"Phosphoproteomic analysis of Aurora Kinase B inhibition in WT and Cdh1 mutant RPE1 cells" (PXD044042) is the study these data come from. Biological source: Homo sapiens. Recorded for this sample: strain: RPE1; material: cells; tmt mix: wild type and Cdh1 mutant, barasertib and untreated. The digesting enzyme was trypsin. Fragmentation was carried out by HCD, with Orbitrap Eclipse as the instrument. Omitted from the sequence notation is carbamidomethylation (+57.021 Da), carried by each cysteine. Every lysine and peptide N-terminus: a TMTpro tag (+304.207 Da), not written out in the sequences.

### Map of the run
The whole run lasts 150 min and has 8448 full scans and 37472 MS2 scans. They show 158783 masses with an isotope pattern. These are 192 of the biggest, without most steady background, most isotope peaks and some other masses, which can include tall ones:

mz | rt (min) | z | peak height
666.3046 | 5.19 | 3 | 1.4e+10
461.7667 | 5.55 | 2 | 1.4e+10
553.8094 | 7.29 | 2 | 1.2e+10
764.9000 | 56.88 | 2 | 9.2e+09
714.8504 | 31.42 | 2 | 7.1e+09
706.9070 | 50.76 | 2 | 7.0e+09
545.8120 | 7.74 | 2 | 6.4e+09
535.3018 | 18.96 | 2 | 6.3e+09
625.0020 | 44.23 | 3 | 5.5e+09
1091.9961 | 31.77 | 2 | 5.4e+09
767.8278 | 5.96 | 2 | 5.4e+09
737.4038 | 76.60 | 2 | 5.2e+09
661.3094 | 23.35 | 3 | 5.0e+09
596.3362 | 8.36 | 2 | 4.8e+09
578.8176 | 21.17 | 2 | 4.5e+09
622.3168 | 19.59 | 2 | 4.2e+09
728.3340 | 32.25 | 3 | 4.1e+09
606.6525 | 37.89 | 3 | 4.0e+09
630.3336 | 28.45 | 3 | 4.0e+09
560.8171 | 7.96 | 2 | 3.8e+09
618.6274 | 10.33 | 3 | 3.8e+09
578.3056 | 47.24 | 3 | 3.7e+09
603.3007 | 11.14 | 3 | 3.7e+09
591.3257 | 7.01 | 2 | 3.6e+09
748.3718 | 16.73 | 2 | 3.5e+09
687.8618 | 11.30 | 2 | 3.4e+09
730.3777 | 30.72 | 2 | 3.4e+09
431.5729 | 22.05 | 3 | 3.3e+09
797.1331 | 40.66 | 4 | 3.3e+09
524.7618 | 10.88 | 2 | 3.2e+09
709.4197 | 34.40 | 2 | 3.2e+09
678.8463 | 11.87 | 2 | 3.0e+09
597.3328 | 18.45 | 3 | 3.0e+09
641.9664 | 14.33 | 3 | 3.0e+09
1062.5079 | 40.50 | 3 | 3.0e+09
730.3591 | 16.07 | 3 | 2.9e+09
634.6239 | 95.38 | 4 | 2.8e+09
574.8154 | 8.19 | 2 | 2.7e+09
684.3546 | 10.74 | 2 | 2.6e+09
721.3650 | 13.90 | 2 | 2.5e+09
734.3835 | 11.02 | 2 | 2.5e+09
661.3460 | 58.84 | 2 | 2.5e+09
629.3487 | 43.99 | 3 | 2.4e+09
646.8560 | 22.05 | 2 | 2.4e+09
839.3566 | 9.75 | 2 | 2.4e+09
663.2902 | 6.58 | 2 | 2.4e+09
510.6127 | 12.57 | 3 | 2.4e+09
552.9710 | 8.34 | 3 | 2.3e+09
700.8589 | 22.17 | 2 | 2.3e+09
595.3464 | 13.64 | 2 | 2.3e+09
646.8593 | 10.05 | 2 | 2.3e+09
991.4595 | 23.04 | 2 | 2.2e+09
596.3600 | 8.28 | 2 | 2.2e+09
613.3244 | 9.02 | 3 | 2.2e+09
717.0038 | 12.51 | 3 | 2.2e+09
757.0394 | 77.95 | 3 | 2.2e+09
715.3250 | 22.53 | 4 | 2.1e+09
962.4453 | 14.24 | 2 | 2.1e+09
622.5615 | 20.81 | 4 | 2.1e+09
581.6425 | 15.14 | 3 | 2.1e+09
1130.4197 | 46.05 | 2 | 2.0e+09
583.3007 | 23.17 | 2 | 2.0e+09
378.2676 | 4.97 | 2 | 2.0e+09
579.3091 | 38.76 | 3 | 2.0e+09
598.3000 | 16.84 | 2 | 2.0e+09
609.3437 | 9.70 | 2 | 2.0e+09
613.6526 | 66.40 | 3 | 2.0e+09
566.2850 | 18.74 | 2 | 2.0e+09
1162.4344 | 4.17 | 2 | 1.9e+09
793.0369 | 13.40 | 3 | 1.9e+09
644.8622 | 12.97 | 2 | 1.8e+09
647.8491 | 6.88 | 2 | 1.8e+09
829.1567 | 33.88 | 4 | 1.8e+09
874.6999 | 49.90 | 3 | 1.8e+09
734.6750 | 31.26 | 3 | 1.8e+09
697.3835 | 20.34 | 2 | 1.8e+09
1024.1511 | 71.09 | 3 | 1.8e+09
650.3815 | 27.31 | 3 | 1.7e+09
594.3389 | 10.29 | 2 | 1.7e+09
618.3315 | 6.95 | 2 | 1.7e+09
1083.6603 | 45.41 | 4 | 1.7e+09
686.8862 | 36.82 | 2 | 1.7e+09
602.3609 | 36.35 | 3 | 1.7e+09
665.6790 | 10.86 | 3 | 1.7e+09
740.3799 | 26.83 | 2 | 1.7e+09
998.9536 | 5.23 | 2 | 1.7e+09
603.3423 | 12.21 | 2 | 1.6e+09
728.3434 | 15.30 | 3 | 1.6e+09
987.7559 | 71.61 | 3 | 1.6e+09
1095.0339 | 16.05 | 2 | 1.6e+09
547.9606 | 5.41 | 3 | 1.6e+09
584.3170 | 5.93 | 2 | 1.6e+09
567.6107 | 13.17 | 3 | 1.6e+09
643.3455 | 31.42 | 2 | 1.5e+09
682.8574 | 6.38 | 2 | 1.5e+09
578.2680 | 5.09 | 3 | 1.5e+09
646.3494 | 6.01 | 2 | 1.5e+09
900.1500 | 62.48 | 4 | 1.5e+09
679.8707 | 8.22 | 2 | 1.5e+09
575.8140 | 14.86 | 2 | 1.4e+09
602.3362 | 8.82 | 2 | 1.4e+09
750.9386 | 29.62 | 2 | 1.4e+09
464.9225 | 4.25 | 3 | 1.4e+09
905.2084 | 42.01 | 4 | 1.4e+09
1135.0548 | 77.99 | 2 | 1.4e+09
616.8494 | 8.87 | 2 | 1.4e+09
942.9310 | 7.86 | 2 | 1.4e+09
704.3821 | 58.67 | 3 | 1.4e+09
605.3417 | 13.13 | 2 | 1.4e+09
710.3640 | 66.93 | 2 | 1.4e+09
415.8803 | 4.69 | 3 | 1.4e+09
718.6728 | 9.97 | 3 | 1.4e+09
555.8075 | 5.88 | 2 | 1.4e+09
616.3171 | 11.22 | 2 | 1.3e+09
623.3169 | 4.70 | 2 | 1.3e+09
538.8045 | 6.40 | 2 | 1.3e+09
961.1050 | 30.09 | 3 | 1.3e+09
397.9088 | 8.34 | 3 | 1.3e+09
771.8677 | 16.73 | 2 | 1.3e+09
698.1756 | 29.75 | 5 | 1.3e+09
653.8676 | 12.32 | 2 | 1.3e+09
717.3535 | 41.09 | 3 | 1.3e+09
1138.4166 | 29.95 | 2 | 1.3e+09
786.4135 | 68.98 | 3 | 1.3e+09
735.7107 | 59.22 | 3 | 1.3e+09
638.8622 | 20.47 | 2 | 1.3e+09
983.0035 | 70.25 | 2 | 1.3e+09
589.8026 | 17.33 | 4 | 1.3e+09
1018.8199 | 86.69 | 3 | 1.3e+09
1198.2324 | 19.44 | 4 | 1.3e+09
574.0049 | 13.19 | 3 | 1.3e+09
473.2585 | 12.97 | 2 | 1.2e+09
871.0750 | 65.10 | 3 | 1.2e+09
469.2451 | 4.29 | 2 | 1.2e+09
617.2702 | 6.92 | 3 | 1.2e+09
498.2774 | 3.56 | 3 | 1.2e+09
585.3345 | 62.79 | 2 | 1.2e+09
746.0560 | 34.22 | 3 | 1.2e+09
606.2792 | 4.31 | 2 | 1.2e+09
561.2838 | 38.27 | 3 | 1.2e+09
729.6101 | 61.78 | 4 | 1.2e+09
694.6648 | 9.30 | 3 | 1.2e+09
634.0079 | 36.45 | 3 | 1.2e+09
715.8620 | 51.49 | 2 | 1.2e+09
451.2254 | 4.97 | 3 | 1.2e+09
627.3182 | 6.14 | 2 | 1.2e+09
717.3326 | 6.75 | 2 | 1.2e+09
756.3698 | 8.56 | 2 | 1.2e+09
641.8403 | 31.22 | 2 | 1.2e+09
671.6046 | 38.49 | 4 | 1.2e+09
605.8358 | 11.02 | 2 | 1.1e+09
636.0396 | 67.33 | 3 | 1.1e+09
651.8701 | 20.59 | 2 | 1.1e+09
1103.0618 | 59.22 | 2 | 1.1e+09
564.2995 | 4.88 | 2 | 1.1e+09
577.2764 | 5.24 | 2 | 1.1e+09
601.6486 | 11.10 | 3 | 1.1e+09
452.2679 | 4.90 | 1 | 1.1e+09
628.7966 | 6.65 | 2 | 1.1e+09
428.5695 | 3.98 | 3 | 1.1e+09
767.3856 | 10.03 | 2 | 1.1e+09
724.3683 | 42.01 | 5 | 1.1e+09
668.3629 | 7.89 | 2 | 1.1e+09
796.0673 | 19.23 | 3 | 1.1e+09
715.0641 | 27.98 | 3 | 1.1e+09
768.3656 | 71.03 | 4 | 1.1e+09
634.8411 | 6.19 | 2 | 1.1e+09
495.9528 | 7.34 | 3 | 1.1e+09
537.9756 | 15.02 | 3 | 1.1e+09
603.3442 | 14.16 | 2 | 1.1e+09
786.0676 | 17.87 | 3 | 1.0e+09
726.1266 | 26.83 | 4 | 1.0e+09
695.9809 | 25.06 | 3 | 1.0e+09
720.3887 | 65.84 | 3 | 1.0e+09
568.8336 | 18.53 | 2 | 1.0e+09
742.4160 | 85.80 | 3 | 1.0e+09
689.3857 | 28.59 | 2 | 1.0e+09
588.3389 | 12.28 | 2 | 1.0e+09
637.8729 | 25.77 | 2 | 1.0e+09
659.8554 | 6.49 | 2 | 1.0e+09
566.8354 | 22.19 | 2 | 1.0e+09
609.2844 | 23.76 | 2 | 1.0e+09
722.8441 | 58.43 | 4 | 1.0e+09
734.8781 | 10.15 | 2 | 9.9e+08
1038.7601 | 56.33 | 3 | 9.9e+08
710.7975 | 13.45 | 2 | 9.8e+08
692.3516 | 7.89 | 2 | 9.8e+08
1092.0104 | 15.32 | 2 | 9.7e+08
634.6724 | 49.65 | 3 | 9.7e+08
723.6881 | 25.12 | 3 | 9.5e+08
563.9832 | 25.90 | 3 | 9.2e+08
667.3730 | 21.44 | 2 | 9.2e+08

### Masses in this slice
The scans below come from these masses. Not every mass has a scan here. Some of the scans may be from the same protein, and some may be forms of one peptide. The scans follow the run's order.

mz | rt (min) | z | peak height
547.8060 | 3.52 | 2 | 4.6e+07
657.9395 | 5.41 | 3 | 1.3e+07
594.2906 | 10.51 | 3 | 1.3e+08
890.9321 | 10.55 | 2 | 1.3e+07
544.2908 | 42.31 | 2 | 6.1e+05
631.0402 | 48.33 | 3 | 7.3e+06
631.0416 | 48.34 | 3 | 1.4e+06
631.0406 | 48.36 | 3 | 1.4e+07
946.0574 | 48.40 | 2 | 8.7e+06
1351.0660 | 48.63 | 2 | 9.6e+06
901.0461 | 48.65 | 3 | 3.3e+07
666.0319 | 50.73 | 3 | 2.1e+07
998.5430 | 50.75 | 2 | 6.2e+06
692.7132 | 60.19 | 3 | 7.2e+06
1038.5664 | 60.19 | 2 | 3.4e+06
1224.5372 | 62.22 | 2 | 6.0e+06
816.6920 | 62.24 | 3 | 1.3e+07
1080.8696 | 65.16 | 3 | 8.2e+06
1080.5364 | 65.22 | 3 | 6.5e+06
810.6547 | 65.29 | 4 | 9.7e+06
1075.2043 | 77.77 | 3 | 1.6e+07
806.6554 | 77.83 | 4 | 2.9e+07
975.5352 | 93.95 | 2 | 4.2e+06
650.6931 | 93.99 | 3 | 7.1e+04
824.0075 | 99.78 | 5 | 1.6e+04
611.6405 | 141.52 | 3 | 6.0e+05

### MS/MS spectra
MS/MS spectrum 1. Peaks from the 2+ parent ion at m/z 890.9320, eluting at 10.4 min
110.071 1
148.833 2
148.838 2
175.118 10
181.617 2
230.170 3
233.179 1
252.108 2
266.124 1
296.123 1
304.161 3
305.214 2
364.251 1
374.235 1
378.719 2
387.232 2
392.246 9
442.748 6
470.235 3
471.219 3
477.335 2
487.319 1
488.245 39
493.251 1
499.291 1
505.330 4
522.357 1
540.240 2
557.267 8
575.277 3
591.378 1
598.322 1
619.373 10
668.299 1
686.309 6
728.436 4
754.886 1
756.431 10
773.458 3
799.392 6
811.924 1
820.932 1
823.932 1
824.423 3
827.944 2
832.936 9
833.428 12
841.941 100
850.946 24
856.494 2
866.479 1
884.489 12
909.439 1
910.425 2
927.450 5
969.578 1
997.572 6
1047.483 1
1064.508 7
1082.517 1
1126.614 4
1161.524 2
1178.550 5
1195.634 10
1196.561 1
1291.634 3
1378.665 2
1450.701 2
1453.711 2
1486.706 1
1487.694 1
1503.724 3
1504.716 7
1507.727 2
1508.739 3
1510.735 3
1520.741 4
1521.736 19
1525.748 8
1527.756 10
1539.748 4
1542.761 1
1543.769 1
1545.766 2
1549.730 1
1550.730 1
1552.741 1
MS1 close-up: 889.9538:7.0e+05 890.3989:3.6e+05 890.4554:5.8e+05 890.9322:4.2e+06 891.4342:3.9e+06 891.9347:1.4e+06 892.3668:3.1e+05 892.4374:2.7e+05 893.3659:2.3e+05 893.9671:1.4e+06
Putative peptide: SINHQIES[+79.9663]PSER, 0.99
Protein: LIM and calponin homology domains-containing protein 1 (LIMCH1, Q9UPQ0)
Identified fragments: [(110.071, "imm(H)"), (175.118, "y1"), (252.108, "int NH"), (266.124, "int HQ"), (304.161, "y2"), (305.214, "whole tag"), (364.251, "a1"), (392.246, "b1"), (470.235, "y4-H2O"), (471.219, "y4-NH3"), (477.335, "a2"), (487.319, "b2-H2O"), (488.245, "y4"), (493.251, "int INHQ"), (499.291, "b6++"), (505.330, "b2"), (557.267, "y5-H3PO4"), (591.378, "a3"), (598.322, "b8-H3PO4++"), (619.373, "b3"), (686.309, "y6-H3PO4"), (728.436, "a4"), (754.886, "b11-H3PO4++"), (756.431, "b4"), (799.392, "y7-H3PO4"), (841.941, "p-H3PO4++"), (856.494, "a5"), (866.479, "b5-H2O"), (884.489, "b5"), (927.450, "y8-H3PO4"), (969.578, "a6"), (997.572, "b6"), (1064.508, "y9-H3PO4"), (1126.614, "b7"), (1178.550, "y10-H3PO4"), (1195.634, "b8-H3PO4"), (1291.634, "y11-H3PO4")]

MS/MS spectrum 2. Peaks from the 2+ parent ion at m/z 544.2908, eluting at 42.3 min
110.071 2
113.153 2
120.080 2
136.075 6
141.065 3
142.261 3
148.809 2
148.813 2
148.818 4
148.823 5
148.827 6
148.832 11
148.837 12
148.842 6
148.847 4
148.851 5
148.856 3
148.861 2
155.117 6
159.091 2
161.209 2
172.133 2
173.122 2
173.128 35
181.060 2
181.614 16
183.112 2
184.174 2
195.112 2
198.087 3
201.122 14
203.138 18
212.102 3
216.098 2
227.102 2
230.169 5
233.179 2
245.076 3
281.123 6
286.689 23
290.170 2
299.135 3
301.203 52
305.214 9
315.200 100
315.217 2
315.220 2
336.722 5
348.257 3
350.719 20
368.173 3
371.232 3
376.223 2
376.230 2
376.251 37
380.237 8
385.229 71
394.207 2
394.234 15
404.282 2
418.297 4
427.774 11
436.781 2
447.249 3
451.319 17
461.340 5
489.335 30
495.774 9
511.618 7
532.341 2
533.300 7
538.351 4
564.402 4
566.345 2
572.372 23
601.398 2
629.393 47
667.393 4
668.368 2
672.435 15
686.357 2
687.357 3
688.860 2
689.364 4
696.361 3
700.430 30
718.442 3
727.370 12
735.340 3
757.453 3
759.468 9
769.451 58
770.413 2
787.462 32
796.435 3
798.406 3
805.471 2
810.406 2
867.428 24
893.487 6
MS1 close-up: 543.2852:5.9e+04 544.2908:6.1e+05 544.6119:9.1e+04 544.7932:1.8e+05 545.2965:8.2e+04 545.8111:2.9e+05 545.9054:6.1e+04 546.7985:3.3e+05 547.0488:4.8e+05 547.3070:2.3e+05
Putative peptide: AIT[+79.9663]GASLA, 0.99
Protein: Large ribosomal subunit protein eL24 (RPL24, P83731)
Identified fragments: [(198.087, "int GAS-H2O"), (203.138, "y2"), (216.098, "int GAS"), (290.170, "y3"), (305.214, "whole tag"), (348.257, "a1"), (376.251, "b1"), (461.340, "a2"), (489.335, "b2"), (572.372, "b3-H3PO4"), (629.393, "b4-H3PO4"), (700.430, "b5-H3PO4"), (727.370, "b4"), (770.413, "a5"), (787.462, "b6-H3PO4"), (798.406, "b5"), (867.428, "b6-H2O")]

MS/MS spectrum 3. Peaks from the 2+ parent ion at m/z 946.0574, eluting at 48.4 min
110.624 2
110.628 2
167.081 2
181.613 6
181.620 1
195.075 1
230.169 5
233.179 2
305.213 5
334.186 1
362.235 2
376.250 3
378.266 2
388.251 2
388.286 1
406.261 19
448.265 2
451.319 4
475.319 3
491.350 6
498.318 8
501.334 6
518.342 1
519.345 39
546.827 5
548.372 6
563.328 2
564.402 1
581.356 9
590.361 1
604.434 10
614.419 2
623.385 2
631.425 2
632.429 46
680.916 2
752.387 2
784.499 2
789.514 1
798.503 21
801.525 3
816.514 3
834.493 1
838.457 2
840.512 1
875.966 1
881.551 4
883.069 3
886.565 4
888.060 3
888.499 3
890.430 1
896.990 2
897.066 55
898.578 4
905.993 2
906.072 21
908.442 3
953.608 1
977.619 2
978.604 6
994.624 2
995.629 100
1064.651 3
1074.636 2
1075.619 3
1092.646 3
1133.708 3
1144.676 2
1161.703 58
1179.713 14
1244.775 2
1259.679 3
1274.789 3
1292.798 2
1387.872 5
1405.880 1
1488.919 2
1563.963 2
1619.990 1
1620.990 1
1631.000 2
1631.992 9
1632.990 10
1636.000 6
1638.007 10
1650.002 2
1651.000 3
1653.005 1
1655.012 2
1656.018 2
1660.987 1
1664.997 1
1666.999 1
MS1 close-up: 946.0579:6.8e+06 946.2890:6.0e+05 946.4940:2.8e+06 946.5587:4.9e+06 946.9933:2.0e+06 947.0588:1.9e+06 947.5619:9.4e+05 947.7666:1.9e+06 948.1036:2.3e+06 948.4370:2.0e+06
Putative peptide: TLIPS[+79.9663]PPPRPK, 0.99
Protein: ADP-ribosylation factor-binding protein GGA3 (GGA3, Q9NZ52)
Identified fragments: [(305.213, "whole tag"), (378.266, "a1"), (406.261, "b1"), (448.265, "int PPPR"), (451.319, "y1"), (491.350, "a2"), (498.318, "y6++"), (501.334, "b2-H2O"), (519.345, "b2"), (548.372, "y2"), (581.356, "y8-H3PO4++"), (604.434, "a3"), (614.419, "b3-H2O"), (623.385, "b9-H3PO4++"), (632.429, "b3"), (784.499, "y4-NH3"), (798.503, "b5-H3PO4"), (801.525, "y4"), (881.551, "y5-NH3"), (897.066, "p-H3PO4++"), (898.578, "y5"), (978.604, "y6-NH3"), (995.629, "y6"), (1064.651, "y7-H3PO4"), (1161.703, "y8-H3PO4"), (1259.679, "y8"), (1274.789, "y9-H3PO4"), (1387.872, "y10-H3PO4")]

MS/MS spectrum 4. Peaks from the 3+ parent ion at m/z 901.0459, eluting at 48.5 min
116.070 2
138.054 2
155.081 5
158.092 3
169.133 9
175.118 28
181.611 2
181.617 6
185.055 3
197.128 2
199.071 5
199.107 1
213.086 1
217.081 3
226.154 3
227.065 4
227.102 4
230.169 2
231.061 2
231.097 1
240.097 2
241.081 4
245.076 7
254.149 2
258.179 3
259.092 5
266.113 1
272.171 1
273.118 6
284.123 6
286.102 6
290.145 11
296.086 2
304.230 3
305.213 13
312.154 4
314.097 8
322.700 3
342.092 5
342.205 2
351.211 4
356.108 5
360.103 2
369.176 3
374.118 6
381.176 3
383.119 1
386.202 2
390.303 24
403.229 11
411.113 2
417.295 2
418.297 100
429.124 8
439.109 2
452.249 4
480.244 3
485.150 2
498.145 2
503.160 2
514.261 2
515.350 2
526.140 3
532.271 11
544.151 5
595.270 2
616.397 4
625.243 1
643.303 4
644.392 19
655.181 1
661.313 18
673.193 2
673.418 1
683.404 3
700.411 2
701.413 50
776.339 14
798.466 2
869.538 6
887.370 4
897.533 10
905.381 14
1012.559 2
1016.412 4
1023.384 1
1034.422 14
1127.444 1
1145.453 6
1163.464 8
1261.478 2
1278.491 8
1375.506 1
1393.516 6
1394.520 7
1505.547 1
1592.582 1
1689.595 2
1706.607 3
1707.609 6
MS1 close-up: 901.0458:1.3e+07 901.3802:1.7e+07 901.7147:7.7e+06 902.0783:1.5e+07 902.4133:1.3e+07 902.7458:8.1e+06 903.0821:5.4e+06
Putative peptide: LPEGPVDS[+79.9663]EDDEEEDEEIDR, 0.99
Protein: Rap guanine nucleotide exchange factor 6 (RAPGEF6, Q8TEU7)
Identified fragments: [(155.081, "int GP"), (158.092, "y1-NH3"), (169.133, "int PV-CO"), (175.118, "y1"), (197.128, "int PV"), (199.107, "int PE-CO"), (217.081, "int ED-CO"), (227.065, "int ED-H2O"), (227.102, "int PE"), (231.061, "int DD"), (231.097, "int EE-CO"), (241.081, "int EE-H2O"), (245.076, "int ED"), (254.149, "int GPV"), (259.092, "int EE"), (266.113, "int PEG-H2O"), (273.118, "y2-NH3"), (284.123, "int PEG"), (290.145, "y2"), (305.213, "whole tag"), (312.154, "int PVD"), (342.092, "int EDD-H2O"), (356.108, "int DEE-H2O"), (360.103, "int EDD"), (369.176, "int GPVD"), (374.118, "int DEE"), (381.176, "int PEGP"), (386.202, "y3-NH3"), (390.303, "a1"), (403.229, "y3"), (418.297, "b1"), (480.244, "int PEGPV"), (503.160, "int DEEE"), (514.261, "y4-H2O"), (515.350, "b2"), (532.271, "y4"), (595.270, "int PEGPVD"), (616.397, "a3"), (643.303, "y5-H2O"), (644.392, "b3"), (661.313, "y5"), (673.418, "a4"), (683.404, "b4-H2O"), (701.413, "b4"), (776.339, "y6"), (798.466, "b5"), (869.538, "a6"), (887.370, "y7-H2O"), (897.533, "b6"), (905.381, "y7"), (1012.559, "b7"), (1016.412, "y8-H2O"), (1034.422, "y8"), (1145.453, "y9-H2O"), (1163.464, "y9"), (1278.491, "y10"), (1375.506, "y11-H2O"), (1393.516, "y11"), (1394.520, "y11 M+1"), (1505.547, "y12-NH3"), (1706.607, "y14-H3PO4")]

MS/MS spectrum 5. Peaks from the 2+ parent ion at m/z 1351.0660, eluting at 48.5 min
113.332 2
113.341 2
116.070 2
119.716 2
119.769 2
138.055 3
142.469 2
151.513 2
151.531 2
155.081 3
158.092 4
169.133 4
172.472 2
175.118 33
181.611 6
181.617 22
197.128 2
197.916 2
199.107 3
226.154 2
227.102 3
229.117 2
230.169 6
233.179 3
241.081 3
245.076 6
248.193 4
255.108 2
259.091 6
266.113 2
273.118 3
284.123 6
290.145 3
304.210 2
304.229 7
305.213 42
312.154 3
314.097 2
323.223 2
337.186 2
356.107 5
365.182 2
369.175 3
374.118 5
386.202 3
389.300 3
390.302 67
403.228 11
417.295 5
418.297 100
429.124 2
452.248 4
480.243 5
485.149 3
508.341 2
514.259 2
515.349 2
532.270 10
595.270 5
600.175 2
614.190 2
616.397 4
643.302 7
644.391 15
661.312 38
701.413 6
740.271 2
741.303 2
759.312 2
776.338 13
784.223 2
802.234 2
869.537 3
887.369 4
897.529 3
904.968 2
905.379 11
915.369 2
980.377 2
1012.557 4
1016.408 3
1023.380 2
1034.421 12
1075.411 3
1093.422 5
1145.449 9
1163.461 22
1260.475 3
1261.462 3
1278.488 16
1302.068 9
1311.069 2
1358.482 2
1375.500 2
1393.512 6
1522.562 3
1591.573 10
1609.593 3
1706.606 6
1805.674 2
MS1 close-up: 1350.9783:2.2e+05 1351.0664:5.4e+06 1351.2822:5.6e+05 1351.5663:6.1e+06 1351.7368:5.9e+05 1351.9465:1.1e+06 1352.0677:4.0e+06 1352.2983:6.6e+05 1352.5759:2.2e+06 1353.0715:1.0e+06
The same neutral mass as scan 4, at another charge and at about the same time. The peaks in common include scan 4's y4, y5, y6, y7, y8, y9, y10 and y11.
Putative peptide: LPEGPVDS[+79.9663]EDDEEEDEEIDR, 0.99
Protein: Rap guanine nucleotide exchange factor 6 (RAPGEF6, Q8TEU7)
Identified fragments: [(155.081, "int GP"), (158.092, "y1-NH3"), (169.133, "int PV-CO"), (175.118, "y1"), (197.128, "int PV"), (199.107, "int PE-CO"), (227.102, "int PE"), (229.117, "int ID"), (241.081, "int EE-H2O"), (245.076, "int ED"), (259.091, "int EE"), (266.113, "int PEG-H2O"), (273.118, "y2-NH3"), (284.123, "int PEG"), (290.145, "y2"), (305.213, "whole tag"), (312.154, "int PVD"), (356.107, "int DEE-H2O"), (369.175, "int GPVD"), (374.118, "int DEE"), (386.202, "y3-NH3"), (390.302, "a1"), (403.228, "y3"), (418.297, "b1"), (480.243, "int PEGPV"), (514.259, "y4-H2O"), (515.349, "b2"), (532.270, "y4"), (595.270, "int PEGPVD"), (616.397, "a3"), (643.302, "y5-H2O"), (644.391, "b3"), (661.312, "y5"), (701.413, "b4"), (759.312, "y6-NH3"), (776.338, "y6"), (869.537, "a6"), (887.369, "y7-H2O"), (897.529, "b6"), (905.379, "y7"), (980.377, "y17-H3PO4++"), (1012.557, "b7"), (1016.408, "y8-H2O"), (1034.421, "y8"), (1093.422, "y19-H3PO4++"), (1145.449, "y9-H2O"), (1163.461, "y9"), (1260.475, "y10-H2O"), (1261.462, "y10-NH3"), (1278.488, "y10"), (1302.068, "p-H3PO4++"), (1375.500, "y11-H2O"), (1393.512, "y11"), (1522.562, "y12"), (1591.573, "y13-H3PO4"), (1706.606, "y14-H3PO4"), (1805.674, "y15-H3PO4")]

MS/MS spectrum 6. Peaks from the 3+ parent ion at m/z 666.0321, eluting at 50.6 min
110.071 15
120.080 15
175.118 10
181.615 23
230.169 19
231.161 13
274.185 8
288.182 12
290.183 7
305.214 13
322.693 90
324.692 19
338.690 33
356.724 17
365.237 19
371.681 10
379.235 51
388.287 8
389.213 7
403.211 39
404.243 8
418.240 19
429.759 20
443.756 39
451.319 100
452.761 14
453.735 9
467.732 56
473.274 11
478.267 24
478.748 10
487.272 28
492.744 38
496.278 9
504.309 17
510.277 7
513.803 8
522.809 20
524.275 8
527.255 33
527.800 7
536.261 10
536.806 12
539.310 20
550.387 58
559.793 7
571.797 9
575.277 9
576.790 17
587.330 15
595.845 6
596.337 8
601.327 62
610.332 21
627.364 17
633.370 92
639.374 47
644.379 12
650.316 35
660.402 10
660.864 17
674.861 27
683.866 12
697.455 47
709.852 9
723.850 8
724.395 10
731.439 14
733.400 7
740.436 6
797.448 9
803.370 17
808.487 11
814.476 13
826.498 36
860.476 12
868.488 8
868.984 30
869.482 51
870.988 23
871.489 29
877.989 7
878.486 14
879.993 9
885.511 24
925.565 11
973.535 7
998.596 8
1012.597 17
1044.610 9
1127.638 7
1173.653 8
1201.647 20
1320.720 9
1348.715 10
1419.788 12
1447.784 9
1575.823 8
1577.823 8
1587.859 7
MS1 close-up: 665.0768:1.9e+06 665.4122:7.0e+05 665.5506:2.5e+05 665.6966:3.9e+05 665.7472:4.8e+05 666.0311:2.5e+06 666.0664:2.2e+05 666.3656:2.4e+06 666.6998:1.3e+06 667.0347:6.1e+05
Putative peptide: RNS[+79.9663]LESVEFVK, 0.99
Protein: Protein INSYN2B (INSYN2B, A6NMK8)
Identified fragments: [(120.080, "imm(F)"), (231.161, "b1++"), (288.182, "b2++"), (305.214, "whole tag"), (322.693, "b3-H3PO4++"), (371.681, "b3++"), (379.235, "b4-H3PO4++"), (443.756, "b5-H3PO4++"), (451.319, "y1"), (487.272, "b6-H3PO4++"), (492.744, "b5++"), (527.255, "b6-H2O++"), (536.261, "b6++"), (536.806, "b7-H3PO4++"), (550.387, "y2"), (576.790, "b7-H2O++"), (601.327, "b8-H3PO4++"), (633.370, "p-H3PO4+++"), (644.379, "b3-H3PO4"), (650.316, "b8++"), (674.861, "b9-H3PO4++"), (697.455, "y3"), (723.850, "b9++"), (724.395, "b10-H3PO4++"), (808.487, "y4-H2O"), (826.498, "y4"), (925.565, "y5"), (973.535, "b6-H3PO4"), (1012.597, "y6"), (1201.647, "b8-H3PO4"), (1348.715, "b9-H3PO4"), (1447.784, "b10-H3PO4")]

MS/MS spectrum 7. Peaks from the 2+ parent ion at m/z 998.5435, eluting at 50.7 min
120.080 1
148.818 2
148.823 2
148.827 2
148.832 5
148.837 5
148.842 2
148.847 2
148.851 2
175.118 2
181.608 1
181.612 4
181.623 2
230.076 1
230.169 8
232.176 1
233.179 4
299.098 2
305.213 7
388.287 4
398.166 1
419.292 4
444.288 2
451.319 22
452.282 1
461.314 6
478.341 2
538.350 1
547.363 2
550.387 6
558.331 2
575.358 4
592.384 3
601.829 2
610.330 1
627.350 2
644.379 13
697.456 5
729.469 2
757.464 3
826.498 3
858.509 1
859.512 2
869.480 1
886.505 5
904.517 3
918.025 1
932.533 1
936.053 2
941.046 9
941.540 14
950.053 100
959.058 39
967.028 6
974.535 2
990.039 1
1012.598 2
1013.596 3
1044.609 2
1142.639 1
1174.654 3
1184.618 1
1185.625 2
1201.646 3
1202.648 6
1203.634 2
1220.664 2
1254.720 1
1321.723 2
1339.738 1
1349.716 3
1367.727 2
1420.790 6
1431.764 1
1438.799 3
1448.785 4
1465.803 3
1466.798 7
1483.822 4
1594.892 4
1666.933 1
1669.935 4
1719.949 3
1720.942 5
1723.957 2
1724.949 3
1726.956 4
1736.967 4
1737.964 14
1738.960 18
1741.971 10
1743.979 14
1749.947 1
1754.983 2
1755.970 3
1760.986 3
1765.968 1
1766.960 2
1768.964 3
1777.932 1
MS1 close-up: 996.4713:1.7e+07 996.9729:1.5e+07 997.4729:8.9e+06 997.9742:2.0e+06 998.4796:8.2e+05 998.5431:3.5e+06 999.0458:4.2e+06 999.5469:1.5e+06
Same neutral mass as scan 6, at another charge and at about the same time. Shared peaks include that scan's y1, y2, y3, y4 and y6.
Putative peptide: RNS[+79.9663]LESVEFVK, 0.98
Protein: Protein INSYN2B (INSYN2B, A6NMK8)
Identified fragments: [(120.080, "imm(F)"), (305.213, "whole tag"), (451.319, "y1"), (461.314, "b1"), (547.363, "a2"), (550.387, "y2"), (558.331, "b2-NH3"), (575.358, "b2"), (644.379, "b3-H3PO4"), (697.456, "y3"), (757.464, "b4-H3PO4"), (826.498, "y4"), (886.505, "b5-H3PO4"), (1012.598, "y6"), (1201.646, "b8-H3PO4"), (1254.720, "y8")]

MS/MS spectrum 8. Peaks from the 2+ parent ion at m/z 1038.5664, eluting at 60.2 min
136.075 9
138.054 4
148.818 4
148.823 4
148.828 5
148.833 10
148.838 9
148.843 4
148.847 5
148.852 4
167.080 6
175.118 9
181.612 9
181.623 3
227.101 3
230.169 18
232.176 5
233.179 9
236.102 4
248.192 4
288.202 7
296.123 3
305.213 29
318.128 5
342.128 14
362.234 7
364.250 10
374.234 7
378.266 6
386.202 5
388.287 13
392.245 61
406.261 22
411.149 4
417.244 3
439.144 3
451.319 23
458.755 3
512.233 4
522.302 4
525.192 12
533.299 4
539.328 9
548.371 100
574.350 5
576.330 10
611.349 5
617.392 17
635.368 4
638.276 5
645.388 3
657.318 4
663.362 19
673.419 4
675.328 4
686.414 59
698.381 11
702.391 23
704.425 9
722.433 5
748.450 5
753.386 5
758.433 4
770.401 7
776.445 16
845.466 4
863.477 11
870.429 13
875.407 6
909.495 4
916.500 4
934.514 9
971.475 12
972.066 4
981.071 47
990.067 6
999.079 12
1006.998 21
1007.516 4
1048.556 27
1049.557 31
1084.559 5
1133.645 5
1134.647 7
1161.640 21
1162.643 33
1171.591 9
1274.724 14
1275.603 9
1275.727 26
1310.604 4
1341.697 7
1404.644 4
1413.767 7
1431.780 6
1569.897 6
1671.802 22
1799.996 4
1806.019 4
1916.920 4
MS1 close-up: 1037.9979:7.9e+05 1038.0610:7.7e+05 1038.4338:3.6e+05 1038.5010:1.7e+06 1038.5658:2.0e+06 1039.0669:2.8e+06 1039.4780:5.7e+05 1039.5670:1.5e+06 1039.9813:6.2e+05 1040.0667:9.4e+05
Putative peptide: SPSSLSANIISS[+79.9663]PK, 0.95
Protein: Ubiquitin carboxyl-terminal hydrolase 32 (USP32, Q8NFA0)
Identified fragments: [(305.213, "whole tag"), (364.250, "a1"), (386.202, "int LSAN"), (392.245, "b1"), (451.319, "y1"), (548.371, "y2"), (576.330, "b3"), (617.392, "y3-H3PO4"), (635.368, "a4"), (663.362, "b4"), (698.381, "y10-H2O++"), (704.425, "y4-H3PO4"), (748.450, "a5"), (758.433, "b5-H2O"), (776.445, "b5"), (845.466, "b6-H2O"), (863.477, "b6"), (916.500, "b7-H2O"), (934.514, "b7"), (1048.556, "b8"), (1049.557, "b8 M+1"), (1133.645, "a9"), (1134.647, "a9 M+1"), (1161.640, "b9"), (1274.724, "b10"), (1413.767, "y10")]

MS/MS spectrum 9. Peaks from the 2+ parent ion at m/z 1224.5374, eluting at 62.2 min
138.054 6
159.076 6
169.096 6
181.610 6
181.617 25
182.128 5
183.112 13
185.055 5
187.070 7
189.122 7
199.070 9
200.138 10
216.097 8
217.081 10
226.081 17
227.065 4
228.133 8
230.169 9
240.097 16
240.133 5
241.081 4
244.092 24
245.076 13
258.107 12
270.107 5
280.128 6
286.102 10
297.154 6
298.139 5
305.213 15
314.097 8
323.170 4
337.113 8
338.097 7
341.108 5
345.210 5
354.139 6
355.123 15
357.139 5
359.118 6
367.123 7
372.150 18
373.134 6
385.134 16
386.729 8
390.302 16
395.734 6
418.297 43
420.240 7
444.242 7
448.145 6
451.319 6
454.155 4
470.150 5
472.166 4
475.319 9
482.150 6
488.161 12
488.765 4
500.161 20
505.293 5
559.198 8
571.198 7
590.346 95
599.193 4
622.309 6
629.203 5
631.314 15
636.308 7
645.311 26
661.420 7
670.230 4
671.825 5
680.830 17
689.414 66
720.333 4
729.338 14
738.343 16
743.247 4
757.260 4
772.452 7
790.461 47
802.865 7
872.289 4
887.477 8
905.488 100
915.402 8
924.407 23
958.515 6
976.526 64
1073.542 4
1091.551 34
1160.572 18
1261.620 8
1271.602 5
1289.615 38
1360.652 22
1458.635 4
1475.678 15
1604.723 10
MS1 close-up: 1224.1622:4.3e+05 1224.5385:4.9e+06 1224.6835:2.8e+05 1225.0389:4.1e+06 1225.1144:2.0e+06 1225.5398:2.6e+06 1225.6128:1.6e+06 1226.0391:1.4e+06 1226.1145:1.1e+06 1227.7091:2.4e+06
Putative peptide: LGDVTDADS[+79.9663]EADENEQVSAV, 0.99
Protein: Rap guanine nucleotide exchange factor 6 (RAPGEF6, Q8TEU7)
Identified fragments: [(159.076, "int SA"), (187.070, "int DA"), (189.122, "y2"), (199.070, "int TD-H2O"), (200.138, "int QV-CO"), (216.097, "int EN-CO"), (217.081, "int TD"), (226.081, "int EN-H2O"), (227.065, "int DE-H2O"), (228.133, "int QV"), (240.097, "int EQ-H2O"), (244.092, "int EN"), (245.076, "int DE"), (258.107, "int EQ"), (305.213, "whole tag"), (341.108, "int DEN-H2O"), (354.139, "int NEQ-H2O"), (355.123, "int ENE-H2O"), (359.118, "int DEN"), (372.150, "int NEQ"), (373.134, "int ENE"), (390.302, "a1"), (418.297, "b1"), (475.319, "b2"), (488.161, "int DENE"), (590.346, "b3"), (661.420, "a4"), (689.414, "b4"), (729.338, "y7-NH3"), (772.452, "b5-H2O"), (790.461, "b5"), (887.477, "b6-H2O"), (905.488, "b6"), (958.515, "b7-H2O"), (976.526, "b7"), (1073.542, "b8-H2O"), (1091.551, "b8"), (1160.572, "b9-H3PO4"), (1289.615, "b10-H3PO4"), (1360.652, "b11-H3PO4"), (1458.635, "b11"), (1475.678, "b12-H3PO4"), (1604.723, "b13-H3PO4")]

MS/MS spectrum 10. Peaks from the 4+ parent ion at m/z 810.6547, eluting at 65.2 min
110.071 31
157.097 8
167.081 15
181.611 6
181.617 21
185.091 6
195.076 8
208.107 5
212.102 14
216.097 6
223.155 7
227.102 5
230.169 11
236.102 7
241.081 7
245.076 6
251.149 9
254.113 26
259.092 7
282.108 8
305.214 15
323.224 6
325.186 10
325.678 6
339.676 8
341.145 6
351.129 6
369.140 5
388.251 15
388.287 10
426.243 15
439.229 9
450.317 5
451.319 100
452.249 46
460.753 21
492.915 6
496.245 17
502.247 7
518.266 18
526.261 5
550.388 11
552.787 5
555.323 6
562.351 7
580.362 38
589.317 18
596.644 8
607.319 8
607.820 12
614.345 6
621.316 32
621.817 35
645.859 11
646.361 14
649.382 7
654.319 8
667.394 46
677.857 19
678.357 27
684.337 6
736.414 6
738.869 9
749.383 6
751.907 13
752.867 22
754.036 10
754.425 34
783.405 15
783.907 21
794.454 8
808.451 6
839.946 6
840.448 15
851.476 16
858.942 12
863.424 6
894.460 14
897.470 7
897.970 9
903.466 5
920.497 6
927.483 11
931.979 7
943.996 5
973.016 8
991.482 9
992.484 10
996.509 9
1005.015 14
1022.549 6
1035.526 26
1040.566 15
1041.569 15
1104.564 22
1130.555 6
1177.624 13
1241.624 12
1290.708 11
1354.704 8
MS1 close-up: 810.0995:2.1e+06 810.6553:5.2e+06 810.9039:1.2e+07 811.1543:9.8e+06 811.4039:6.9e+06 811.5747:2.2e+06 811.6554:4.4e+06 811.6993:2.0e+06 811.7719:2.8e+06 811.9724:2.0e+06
Putative peptide: M[+15.9949]PEANQLHLPNLNSQVDS[+79.9663]PSSEK, 0.99
Protein: LIM and calponin homology domains-containing protein 1 (LIMCH1, Q9UPQ0)
Identified fragments: [(110.071, "imm(H)"), (157.097, "int PS-CO"), (167.081, "int PS-H2O"), (185.091, "int PS"), (212.102, "int PN"), (216.097, "int SQ"), (223.155, "int LH-CO"), (227.102, "int PE"), (251.149, "int LH"), (305.214, "whole tag"), (325.186, "int LPN"), (426.243, "y5++"), (439.229, "int PNLN"), (451.319, "y1"), (452.249, "b1"), (460.753, "y6-H3PO4++"), (518.266, "y7-H3PO4++"), (526.261, "int PNLNS"), (562.351, "y2-H2O"), (580.362, "y2"), (614.345, "b3-CH4SO"), (621.316, "b8++"), (621.817, "b8++ M+1"), (649.382, "y3-H2O"), (654.319, "int PNLNSQ"), (667.394, "y3"), (677.857, "b9++"), (678.357, "b9++ M+1"), (736.414, "y4-H2O"), (749.383, "b4"), (754.425, "y4"), (783.405, "b11++"), (783.907, "b11++ M+1"), (839.946, "b12++"), (851.476, "y5"), (863.424, "b5"), (894.460, "y14-H3PO4++"), (920.497, "y6-H3PO4"), (927.483, "b6-CH4SO"), (931.979, "b14-NH3++"), (991.482, "b6"), (992.484, "b6 M+1"), (1035.526, "y7-H3PO4"), (1040.566, "b7-CH4SO"), (1041.569, "b7-CH4SO M+1"), (1104.564, "b7"), (1177.624, "b8-CH4SO"), (1241.624, "b8"), (1290.708, "b9-CH4SO"), (1354.704, "b9")]

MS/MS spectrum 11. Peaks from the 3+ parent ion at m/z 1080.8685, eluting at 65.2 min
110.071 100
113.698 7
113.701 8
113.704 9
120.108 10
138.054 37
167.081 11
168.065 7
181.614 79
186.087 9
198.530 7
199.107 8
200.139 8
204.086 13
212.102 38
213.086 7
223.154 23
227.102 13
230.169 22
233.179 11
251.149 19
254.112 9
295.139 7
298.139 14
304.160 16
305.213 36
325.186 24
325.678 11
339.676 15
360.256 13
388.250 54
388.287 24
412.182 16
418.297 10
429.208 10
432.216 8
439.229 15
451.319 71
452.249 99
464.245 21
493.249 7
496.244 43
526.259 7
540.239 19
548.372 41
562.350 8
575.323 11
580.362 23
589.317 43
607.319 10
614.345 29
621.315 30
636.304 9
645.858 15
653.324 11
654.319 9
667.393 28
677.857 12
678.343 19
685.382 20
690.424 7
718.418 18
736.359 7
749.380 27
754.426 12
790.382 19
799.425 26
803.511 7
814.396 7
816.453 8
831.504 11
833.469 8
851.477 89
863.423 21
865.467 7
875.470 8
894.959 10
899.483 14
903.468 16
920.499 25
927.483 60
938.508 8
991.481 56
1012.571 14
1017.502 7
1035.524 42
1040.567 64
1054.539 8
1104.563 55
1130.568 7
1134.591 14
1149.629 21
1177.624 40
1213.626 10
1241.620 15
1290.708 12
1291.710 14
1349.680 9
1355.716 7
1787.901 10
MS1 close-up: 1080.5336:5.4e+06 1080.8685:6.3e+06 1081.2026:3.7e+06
Putative peptide: M[+15.9949]PEANQLHLPNLNSQVDS[+79.9663]PSSEK as its M+1 isotope, 0.99
Protein: LIM and calponin homology domains-containing protein 1 (LIMCH1, Q9UPQ0)
Identified fragments: [(110.071, "imm(H)"), (298.139, "int PEA"), (305.213, "whole tag"), (325.186, "int LPN"), (412.182, "int PEAN"), (429.208, "int NLNS"), (439.229, "int PNLN"), (451.319, "y1"), (452.249, "b1"), (493.249, "int NQLH"), (526.259, "int PNLNS"), (540.239, "int PEANQ"), (562.350, "y2-H2O"), (580.362, "y2"), (614.345, "b3-CH4SO"), (621.315, "b8++"), (653.324, "int PEANQL"), (654.319, "int PNLNSQ"), (667.393, "y3"), (677.857, "b9++"), (678.343, "b3"), (685.382, "b4-CH4SO"), (749.380, "b4"), (754.426, "y4"), (799.425, "b5-CH4SO"), (833.469, "y5-H2O"), (851.477, "y5"), (863.423, "b5"), (920.499, "y6-H3PO4"), (927.483, "b6-CH4SO"), (991.481, "b6"), (1035.524, "y7-H3PO4"), (1040.567, "b7-CH4SO"), (1104.563, "b7"), (1134.591, "y8-H3PO4"), (1177.624, "b8-CH4SO"), (1213.626, "a8"), (1241.620, "b8"), (1290.708, "b9-CH4SO"), (1291.710, "b9-CH4SO M+1"), (1349.680, "y10-H3PO4"), (1787.901, "y14-H3PO4")]

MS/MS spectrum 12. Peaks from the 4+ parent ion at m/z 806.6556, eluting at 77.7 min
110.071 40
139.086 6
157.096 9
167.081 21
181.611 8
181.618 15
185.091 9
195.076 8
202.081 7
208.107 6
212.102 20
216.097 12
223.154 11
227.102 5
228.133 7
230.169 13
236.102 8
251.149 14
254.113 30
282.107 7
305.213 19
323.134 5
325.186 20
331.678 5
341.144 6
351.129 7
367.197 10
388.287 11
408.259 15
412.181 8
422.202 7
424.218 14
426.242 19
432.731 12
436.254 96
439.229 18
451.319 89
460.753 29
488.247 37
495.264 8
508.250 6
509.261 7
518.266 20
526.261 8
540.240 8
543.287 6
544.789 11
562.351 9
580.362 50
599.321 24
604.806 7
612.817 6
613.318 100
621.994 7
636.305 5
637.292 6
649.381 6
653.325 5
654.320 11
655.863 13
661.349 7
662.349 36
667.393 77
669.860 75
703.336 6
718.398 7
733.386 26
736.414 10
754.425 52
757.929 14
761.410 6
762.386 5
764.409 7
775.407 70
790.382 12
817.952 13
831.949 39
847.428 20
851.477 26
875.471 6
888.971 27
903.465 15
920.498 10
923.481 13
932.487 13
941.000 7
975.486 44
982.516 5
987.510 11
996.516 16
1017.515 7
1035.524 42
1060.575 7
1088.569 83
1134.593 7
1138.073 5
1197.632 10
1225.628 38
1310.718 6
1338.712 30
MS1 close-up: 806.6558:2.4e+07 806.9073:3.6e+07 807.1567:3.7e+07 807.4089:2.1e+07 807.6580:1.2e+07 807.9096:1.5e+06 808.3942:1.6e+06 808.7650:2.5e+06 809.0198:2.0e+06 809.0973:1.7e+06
Compared with scan 10, the neutral mass is about 16.00 Da lighter. Shared peaks include that scan's y1, y2, y3, y4, y5 and y5++. Shifted by that mass: scan 10's b1 to 436.254, b4 to 733.386, b5 to 847.428, b6 to 975.486, b7 to 1088.569.
Putative peptide: MPEANQLHLPNLNSQVDS[+79.9663]PSSEK, 0.99
Protein: LIM and calponin homology domains-containing protein 1 (LIMCH1, Q9UPQ0)
Identified fragments: [(110.071, "imm(H)"), (157.096, "int PS-CO"), (167.081, "int PS-H2O"), (185.091, "int PS"), (202.081, "int NS"), (212.102, "int PN"), (216.097, "int SQ"), (223.154, "int LH-CO"), (227.102, "int PE"), (228.133, "int NL"), (251.149, "int LH"), (305.213, "whole tag"), (325.186, "int LPN"), (408.259, "a1"), (412.181, "int PEAN"), (426.242, "y5++"), (436.254, "b1"), (439.229, "int PNLN"), (451.319, "y1"), (460.753, "y6-H3PO4++"), (518.266, "y7-H3PO4++"), (526.261, "int PNLNS"), (540.240, "int PEANQ"), (562.351, "y2-H2O"), (580.362, "y2"), (604.806, "b8-NH3++"), (613.318, "b8++"), (649.381, "y3-H2O"), (653.325, "int PEANQL"), (654.320, "int PNLNSQ"), (661.349, "b9-NH3++"), (662.349, "b3"), (667.393, "y3"), (669.860, "b9++"), (733.386, "b4"), (736.414, "y4-H2O"), (754.425, "y4"), (775.407, "b11++"), (831.949, "b12++"), (847.428, "b5"), (851.477, "y5"), (888.971, "b13++"), (920.498, "y6-H3PO4"), (923.481, "b14-H2O++"), (932.487, "b14++"), (975.486, "b6"), (987.510, "b15-H2O++"), (996.516, "b15++"), (1035.524, "y7-H3PO4"), (1060.575, "a7"), (1088.569, "b7"), (1134.593, "y8-H3PO4"), (1138.073, "b18-H3PO4++"), (1197.632, "a8"), (1225.628, "b8"), (1310.718, "a9"), (1338.712, "b9")]

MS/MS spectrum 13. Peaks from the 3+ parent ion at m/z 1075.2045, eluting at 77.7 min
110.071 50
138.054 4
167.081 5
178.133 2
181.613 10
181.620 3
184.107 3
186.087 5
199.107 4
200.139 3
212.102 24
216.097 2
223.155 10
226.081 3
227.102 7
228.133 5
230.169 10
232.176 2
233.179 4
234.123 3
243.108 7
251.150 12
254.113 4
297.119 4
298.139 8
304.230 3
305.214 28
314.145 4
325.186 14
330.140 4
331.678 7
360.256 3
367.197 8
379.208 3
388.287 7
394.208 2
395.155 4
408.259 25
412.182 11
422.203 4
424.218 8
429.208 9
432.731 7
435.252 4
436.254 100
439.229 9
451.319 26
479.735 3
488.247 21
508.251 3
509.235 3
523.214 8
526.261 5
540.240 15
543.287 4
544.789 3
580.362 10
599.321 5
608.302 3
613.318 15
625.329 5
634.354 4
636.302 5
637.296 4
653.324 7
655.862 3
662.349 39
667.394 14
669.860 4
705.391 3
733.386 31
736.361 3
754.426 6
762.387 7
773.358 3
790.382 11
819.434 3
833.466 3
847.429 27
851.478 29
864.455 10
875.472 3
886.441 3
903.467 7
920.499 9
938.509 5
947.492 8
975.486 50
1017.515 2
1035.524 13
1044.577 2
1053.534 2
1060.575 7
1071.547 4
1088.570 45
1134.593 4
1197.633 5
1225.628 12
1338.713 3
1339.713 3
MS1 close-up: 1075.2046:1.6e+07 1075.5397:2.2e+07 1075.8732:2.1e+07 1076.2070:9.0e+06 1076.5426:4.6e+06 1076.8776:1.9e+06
The same neutral mass as scan 12, at another charge and at about the same time. The peaks in common include that scan's b8++, b9, b9++, y1, y2, y3, y4 and y5.
Putative peptide: MPEANQLHLPNLNSQVDS[+79.9663]PSSEK, 0.70; alternatively MPEANQLHLPNLNS[+79.9663]QVDSPSSEK, 0.30
The site of the modification is ambiguous.
Protein: LIM and calponin homology domains-containing protein 1 (LIMCH1, Q9UPQ0)
Identified fragments for the leading candidate: [(110.071, "imm(H)"), (184.107, "int PN-CO"), (186.087, "int AN"), (199.107, "int PE-CO"), (200.139, "int NL-CO"), (212.102, "int PN"), (216.097, "int SQ"), (223.155, "int LH-CO"), (227.102, "int PE"), (228.133, "int NL"), (243.108, "int NQ"), (251.150, "int LH"), (298.139, "int PEA"), (305.214, "whole tag"), (314.145, "int ANQ"), (325.186, "int LPN"), (330.140, "int NSQ"), (379.208, "int QLH"), (408.259, "a1"), (412.182, "int PEAN"), (429.208, "int NLNS"), (436.254, "b1"), (439.229, "int PNLN"), (451.319, "y1"), (526.261, "int PNLNS"), (540.240, "int PEANQ"), (580.362, "y2"), (613.318, "b8++"), (634.354, "a3"), (653.324, "int PEANQL"), (662.349, "b3"), (667.394, "y3"), (669.860, "b9++"), (705.391, "a4"), (733.386, "b4"), (754.426, "y4"), (819.434, "a5"), (833.466, "y5-H2O"), (847.429, "b5"), (851.478, "y5"), (920.499, "y6-H3PO4"), (947.492, "a6"), (975.486, "b6"), (1035.524, "y7-H3PO4"), (1060.575, "a7"), (1071.547, "b7-NH3"), (1088.570, "b7"), (1134.593, "y8-H3PO4"), (1197.633, "a8"), (1225.628, "b8"), (1338.713, "b9"), (1339.713, "b9 M+1")]

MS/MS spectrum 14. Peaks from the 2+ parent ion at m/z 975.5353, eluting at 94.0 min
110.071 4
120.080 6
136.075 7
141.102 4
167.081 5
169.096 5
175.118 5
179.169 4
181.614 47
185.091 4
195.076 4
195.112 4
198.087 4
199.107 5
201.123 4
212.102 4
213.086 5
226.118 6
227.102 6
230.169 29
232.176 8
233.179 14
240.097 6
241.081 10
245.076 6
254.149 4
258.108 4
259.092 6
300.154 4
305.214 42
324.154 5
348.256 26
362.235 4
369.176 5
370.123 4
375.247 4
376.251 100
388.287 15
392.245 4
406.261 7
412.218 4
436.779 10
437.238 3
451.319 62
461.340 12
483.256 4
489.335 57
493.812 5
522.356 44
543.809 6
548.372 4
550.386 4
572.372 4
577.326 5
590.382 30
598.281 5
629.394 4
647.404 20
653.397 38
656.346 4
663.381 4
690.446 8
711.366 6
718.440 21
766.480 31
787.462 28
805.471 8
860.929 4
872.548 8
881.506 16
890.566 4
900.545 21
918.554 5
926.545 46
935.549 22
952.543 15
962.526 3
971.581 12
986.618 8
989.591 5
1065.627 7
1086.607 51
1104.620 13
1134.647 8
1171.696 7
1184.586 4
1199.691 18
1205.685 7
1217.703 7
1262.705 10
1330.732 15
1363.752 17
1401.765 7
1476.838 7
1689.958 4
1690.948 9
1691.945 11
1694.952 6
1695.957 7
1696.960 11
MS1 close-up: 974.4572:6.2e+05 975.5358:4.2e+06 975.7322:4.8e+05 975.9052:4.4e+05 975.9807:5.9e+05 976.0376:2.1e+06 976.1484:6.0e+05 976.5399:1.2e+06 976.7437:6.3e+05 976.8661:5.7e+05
Against scan 2, this peptide measures about 862.49 Da heavier. Shared peaks include that scan's b1 and b2. Moved by the same mass: scan 2's y2 to 1065.627 (y7 here).
Putative peptide: AITGAS[+79.9663]LADIMAK, 0.99
Protein: Large ribosomal subunit protein eL24 (RPL24, P83731)
Identified fragments: [(300.154, "int LAD"), (305.214, "whole tag"), (348.256, "a1"), (376.251, "b1"), (451.319, "y1"), (461.340, "a2"), (489.335, "b2"), (522.356, "y2"), (572.372, "b3-H2O"), (590.382, "b3"), (629.394, "b4-H2O"), (647.404, "b4"), (653.397, "y3"), (690.446, "a5"), (718.440, "b5"), (766.480, "y4"), (787.462, "b6-H3PO4"), (881.506, "y5"), (900.545, "b7-H3PO4"), (926.545, "p-H3PO4++"), (952.543, "y6"), (971.581, "b8-H3PO4"), (1065.627, "y7"), (1086.607, "b9-H3PO4"), (1134.647, "y8-H3PO4"), (1184.586, "b9"), (1199.691, "b10-H3PO4"), (1205.685, "y9-H3PO4"), (1262.705, "y10-H3PO4"), (1330.732, "b11-H3PO4"), (1363.752, "y11-H3PO4"), (1401.765, "b12-H3PO4"), (1476.838, "y12-H3PO4")]

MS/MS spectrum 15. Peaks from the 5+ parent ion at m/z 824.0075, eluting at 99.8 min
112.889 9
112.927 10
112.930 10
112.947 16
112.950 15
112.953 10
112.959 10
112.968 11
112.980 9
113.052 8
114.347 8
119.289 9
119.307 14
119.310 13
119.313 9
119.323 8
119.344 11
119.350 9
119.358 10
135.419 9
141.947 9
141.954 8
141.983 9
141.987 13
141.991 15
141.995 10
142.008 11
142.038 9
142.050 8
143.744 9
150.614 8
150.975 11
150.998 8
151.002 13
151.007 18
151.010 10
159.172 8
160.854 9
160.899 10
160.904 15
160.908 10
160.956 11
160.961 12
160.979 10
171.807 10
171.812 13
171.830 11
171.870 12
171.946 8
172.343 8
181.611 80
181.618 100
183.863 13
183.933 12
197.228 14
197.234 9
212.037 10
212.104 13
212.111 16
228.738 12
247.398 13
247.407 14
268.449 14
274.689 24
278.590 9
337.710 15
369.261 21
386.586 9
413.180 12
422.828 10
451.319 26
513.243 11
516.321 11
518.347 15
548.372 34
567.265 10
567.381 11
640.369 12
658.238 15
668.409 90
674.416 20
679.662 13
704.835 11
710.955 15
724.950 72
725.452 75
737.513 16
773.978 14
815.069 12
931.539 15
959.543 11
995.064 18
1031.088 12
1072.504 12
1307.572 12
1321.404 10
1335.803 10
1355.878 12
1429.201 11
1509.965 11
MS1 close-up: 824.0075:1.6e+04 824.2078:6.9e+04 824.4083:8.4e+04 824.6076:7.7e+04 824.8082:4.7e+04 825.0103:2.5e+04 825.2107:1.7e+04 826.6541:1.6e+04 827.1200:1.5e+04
Putative peptide: not identified

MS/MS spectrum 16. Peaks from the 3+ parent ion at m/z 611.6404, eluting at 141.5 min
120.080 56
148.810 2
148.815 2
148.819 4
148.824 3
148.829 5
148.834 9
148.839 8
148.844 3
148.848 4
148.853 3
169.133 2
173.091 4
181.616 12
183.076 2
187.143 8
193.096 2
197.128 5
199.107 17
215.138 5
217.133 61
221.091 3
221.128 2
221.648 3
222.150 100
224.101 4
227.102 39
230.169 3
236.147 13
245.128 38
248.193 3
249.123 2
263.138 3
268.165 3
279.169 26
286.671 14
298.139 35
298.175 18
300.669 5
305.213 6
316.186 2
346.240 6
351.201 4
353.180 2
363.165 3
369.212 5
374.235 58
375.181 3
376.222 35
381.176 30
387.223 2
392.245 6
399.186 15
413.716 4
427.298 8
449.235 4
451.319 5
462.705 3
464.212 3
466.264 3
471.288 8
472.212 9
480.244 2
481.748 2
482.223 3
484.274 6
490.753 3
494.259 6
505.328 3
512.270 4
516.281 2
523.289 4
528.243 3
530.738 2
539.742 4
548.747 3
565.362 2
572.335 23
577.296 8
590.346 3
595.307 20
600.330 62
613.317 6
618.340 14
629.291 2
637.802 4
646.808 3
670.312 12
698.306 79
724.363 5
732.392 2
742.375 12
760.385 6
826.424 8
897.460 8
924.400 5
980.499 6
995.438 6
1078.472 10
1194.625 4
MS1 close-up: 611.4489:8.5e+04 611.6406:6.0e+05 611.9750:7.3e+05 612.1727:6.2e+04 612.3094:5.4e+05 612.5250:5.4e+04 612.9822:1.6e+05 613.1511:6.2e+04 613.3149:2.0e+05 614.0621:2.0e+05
Putative peptide: S[+79.9663]PEPEATLTFPFL, 0.99
Protein: LIM and calponin homology domains-containing protein 1 (LIMCH1, Q9UPQ0)
Identified fragments: [(120.080, "imm(F)"), (279.169, "y2"), (298.139, "int PEA"), (298.175, "int TLT-H2O"), (305.213, "whole tag"), (316.186, "int TLT"), (376.222, "y3"), (387.223, "int ATLT"), (399.186, "int PEAT"), (471.288, "b2-H3PO4"), (472.212, "b1"), (512.270, "int PEATL"), (523.289, "y4"), (600.330, "b3-H3PO4"), (613.317, "int PEATLT"), (670.312, "a3"), (698.306, "b3"), (826.424, "b5-H3PO4"), (897.460, "b6-H3PO4"), (924.400, "b5"), (995.438, "b6"), (1078.472, "b7-H2O")]

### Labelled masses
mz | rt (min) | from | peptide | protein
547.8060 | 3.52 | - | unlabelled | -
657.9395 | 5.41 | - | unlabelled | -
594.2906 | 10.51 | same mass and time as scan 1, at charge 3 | SINHQIES[+79.9663]PSER | LIMCH1
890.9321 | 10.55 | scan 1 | SINHQIES[+79.9663]PSER | LIMCH1
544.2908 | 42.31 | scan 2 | AIT[+79.9663]GASLA | RPL24
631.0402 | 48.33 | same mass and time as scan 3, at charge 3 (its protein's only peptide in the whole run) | TLIPS[+79.9663]PPPRPK | GGA3 (rests on one peptide)
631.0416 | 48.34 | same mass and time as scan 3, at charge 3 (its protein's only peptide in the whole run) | TLIPS[+79.9663]PPPRPK | GGA3 (rests on one peptide)
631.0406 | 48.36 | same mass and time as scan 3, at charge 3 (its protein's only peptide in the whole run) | TLIPS[+79.9663]PPPRPK | GGA3 (rests on one peptide)
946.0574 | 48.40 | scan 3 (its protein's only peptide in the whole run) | TLIPS[+79.9663]PPPRPK | GGA3 (rests on one peptide)
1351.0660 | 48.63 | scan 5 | LPEGPVDS[+79.9663]EDDEEEDEEIDR | RAPGEF6
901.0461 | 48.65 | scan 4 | LPEGPVDS[+79.9663]EDDEEEDEEIDR | RAPGEF6
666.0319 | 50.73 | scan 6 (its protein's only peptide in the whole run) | RNS[+79.9663]LESVEFVK | INSYN2B (rests on one peptide)
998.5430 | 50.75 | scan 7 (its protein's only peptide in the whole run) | RNS[+79.9663]LESVEFVK | INSYN2B (rests on one peptide)
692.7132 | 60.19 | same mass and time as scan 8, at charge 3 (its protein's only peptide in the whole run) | SPSSLSANIISS[+79.9663]PK | USP32 (rests on one peptide)
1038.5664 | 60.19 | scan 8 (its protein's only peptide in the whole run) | SPSSLSANIISS[+79.9663]PK | USP32 (rests on one peptide)
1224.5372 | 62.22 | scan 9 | LGDVTDADS[+79.9663]EADENEQVSAV | RAPGEF6
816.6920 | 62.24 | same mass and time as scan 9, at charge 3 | LGDVTDADS[+79.9663]EADENEQVSAV | RAPGEF6
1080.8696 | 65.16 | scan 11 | M[+15.9949]PEANQLHLPNLNSQVDS[+79.9663]PSSEK as its M+1 isotope | LIMCH1
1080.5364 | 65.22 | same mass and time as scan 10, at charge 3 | M[+15.9949]PEANQLHLPNLNSQVDS[+79.9663]PSSEK | LIMCH1
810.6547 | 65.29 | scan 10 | M[+15.9949]PEANQLHLPNLNSQVDS[+79.9663]PSSEK | LIMCH1
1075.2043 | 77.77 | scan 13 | MPEANQLHLPNLNSQVDS[+79.9663]PSSEK (site uncertain) | LIMCH1
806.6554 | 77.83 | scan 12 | MPEANQLHLPNLNSQVDS[+79.9663]PSSEK | LIMCH1
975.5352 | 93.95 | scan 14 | AITGAS[+79.9663]LADIMAK | RPL24
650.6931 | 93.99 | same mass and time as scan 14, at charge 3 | AITGAS[+79.9663]LADIMAK | RPL24
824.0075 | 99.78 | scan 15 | unlabelled | -
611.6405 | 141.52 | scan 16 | S[+79.9663]PEPEATLTFPFL | LIMCH1

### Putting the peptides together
- Scans 1, 10, 11, 12, 13 and 16: 3 peptides of LIM and calponin homology domains-containing protein 1 (LIMCH1, Q9UPQ0). These scans cover residues 718-730, 733-755 and 966-977 of its 1083 residues.
- Scans 2 and 14: 2 peptides of Large ribosomal subunit protein eL24 (RPL24, P83731). These scans cover residues 81-93 of its 157 residues.
- Scans 4, 5 and 9: 2 peptides of Rap guanine nucleotide exchange factor 6 (RAPGEF6, Q8TEU7). These scans cover residues 223-242 and 1582-1601 of its 1601 residues.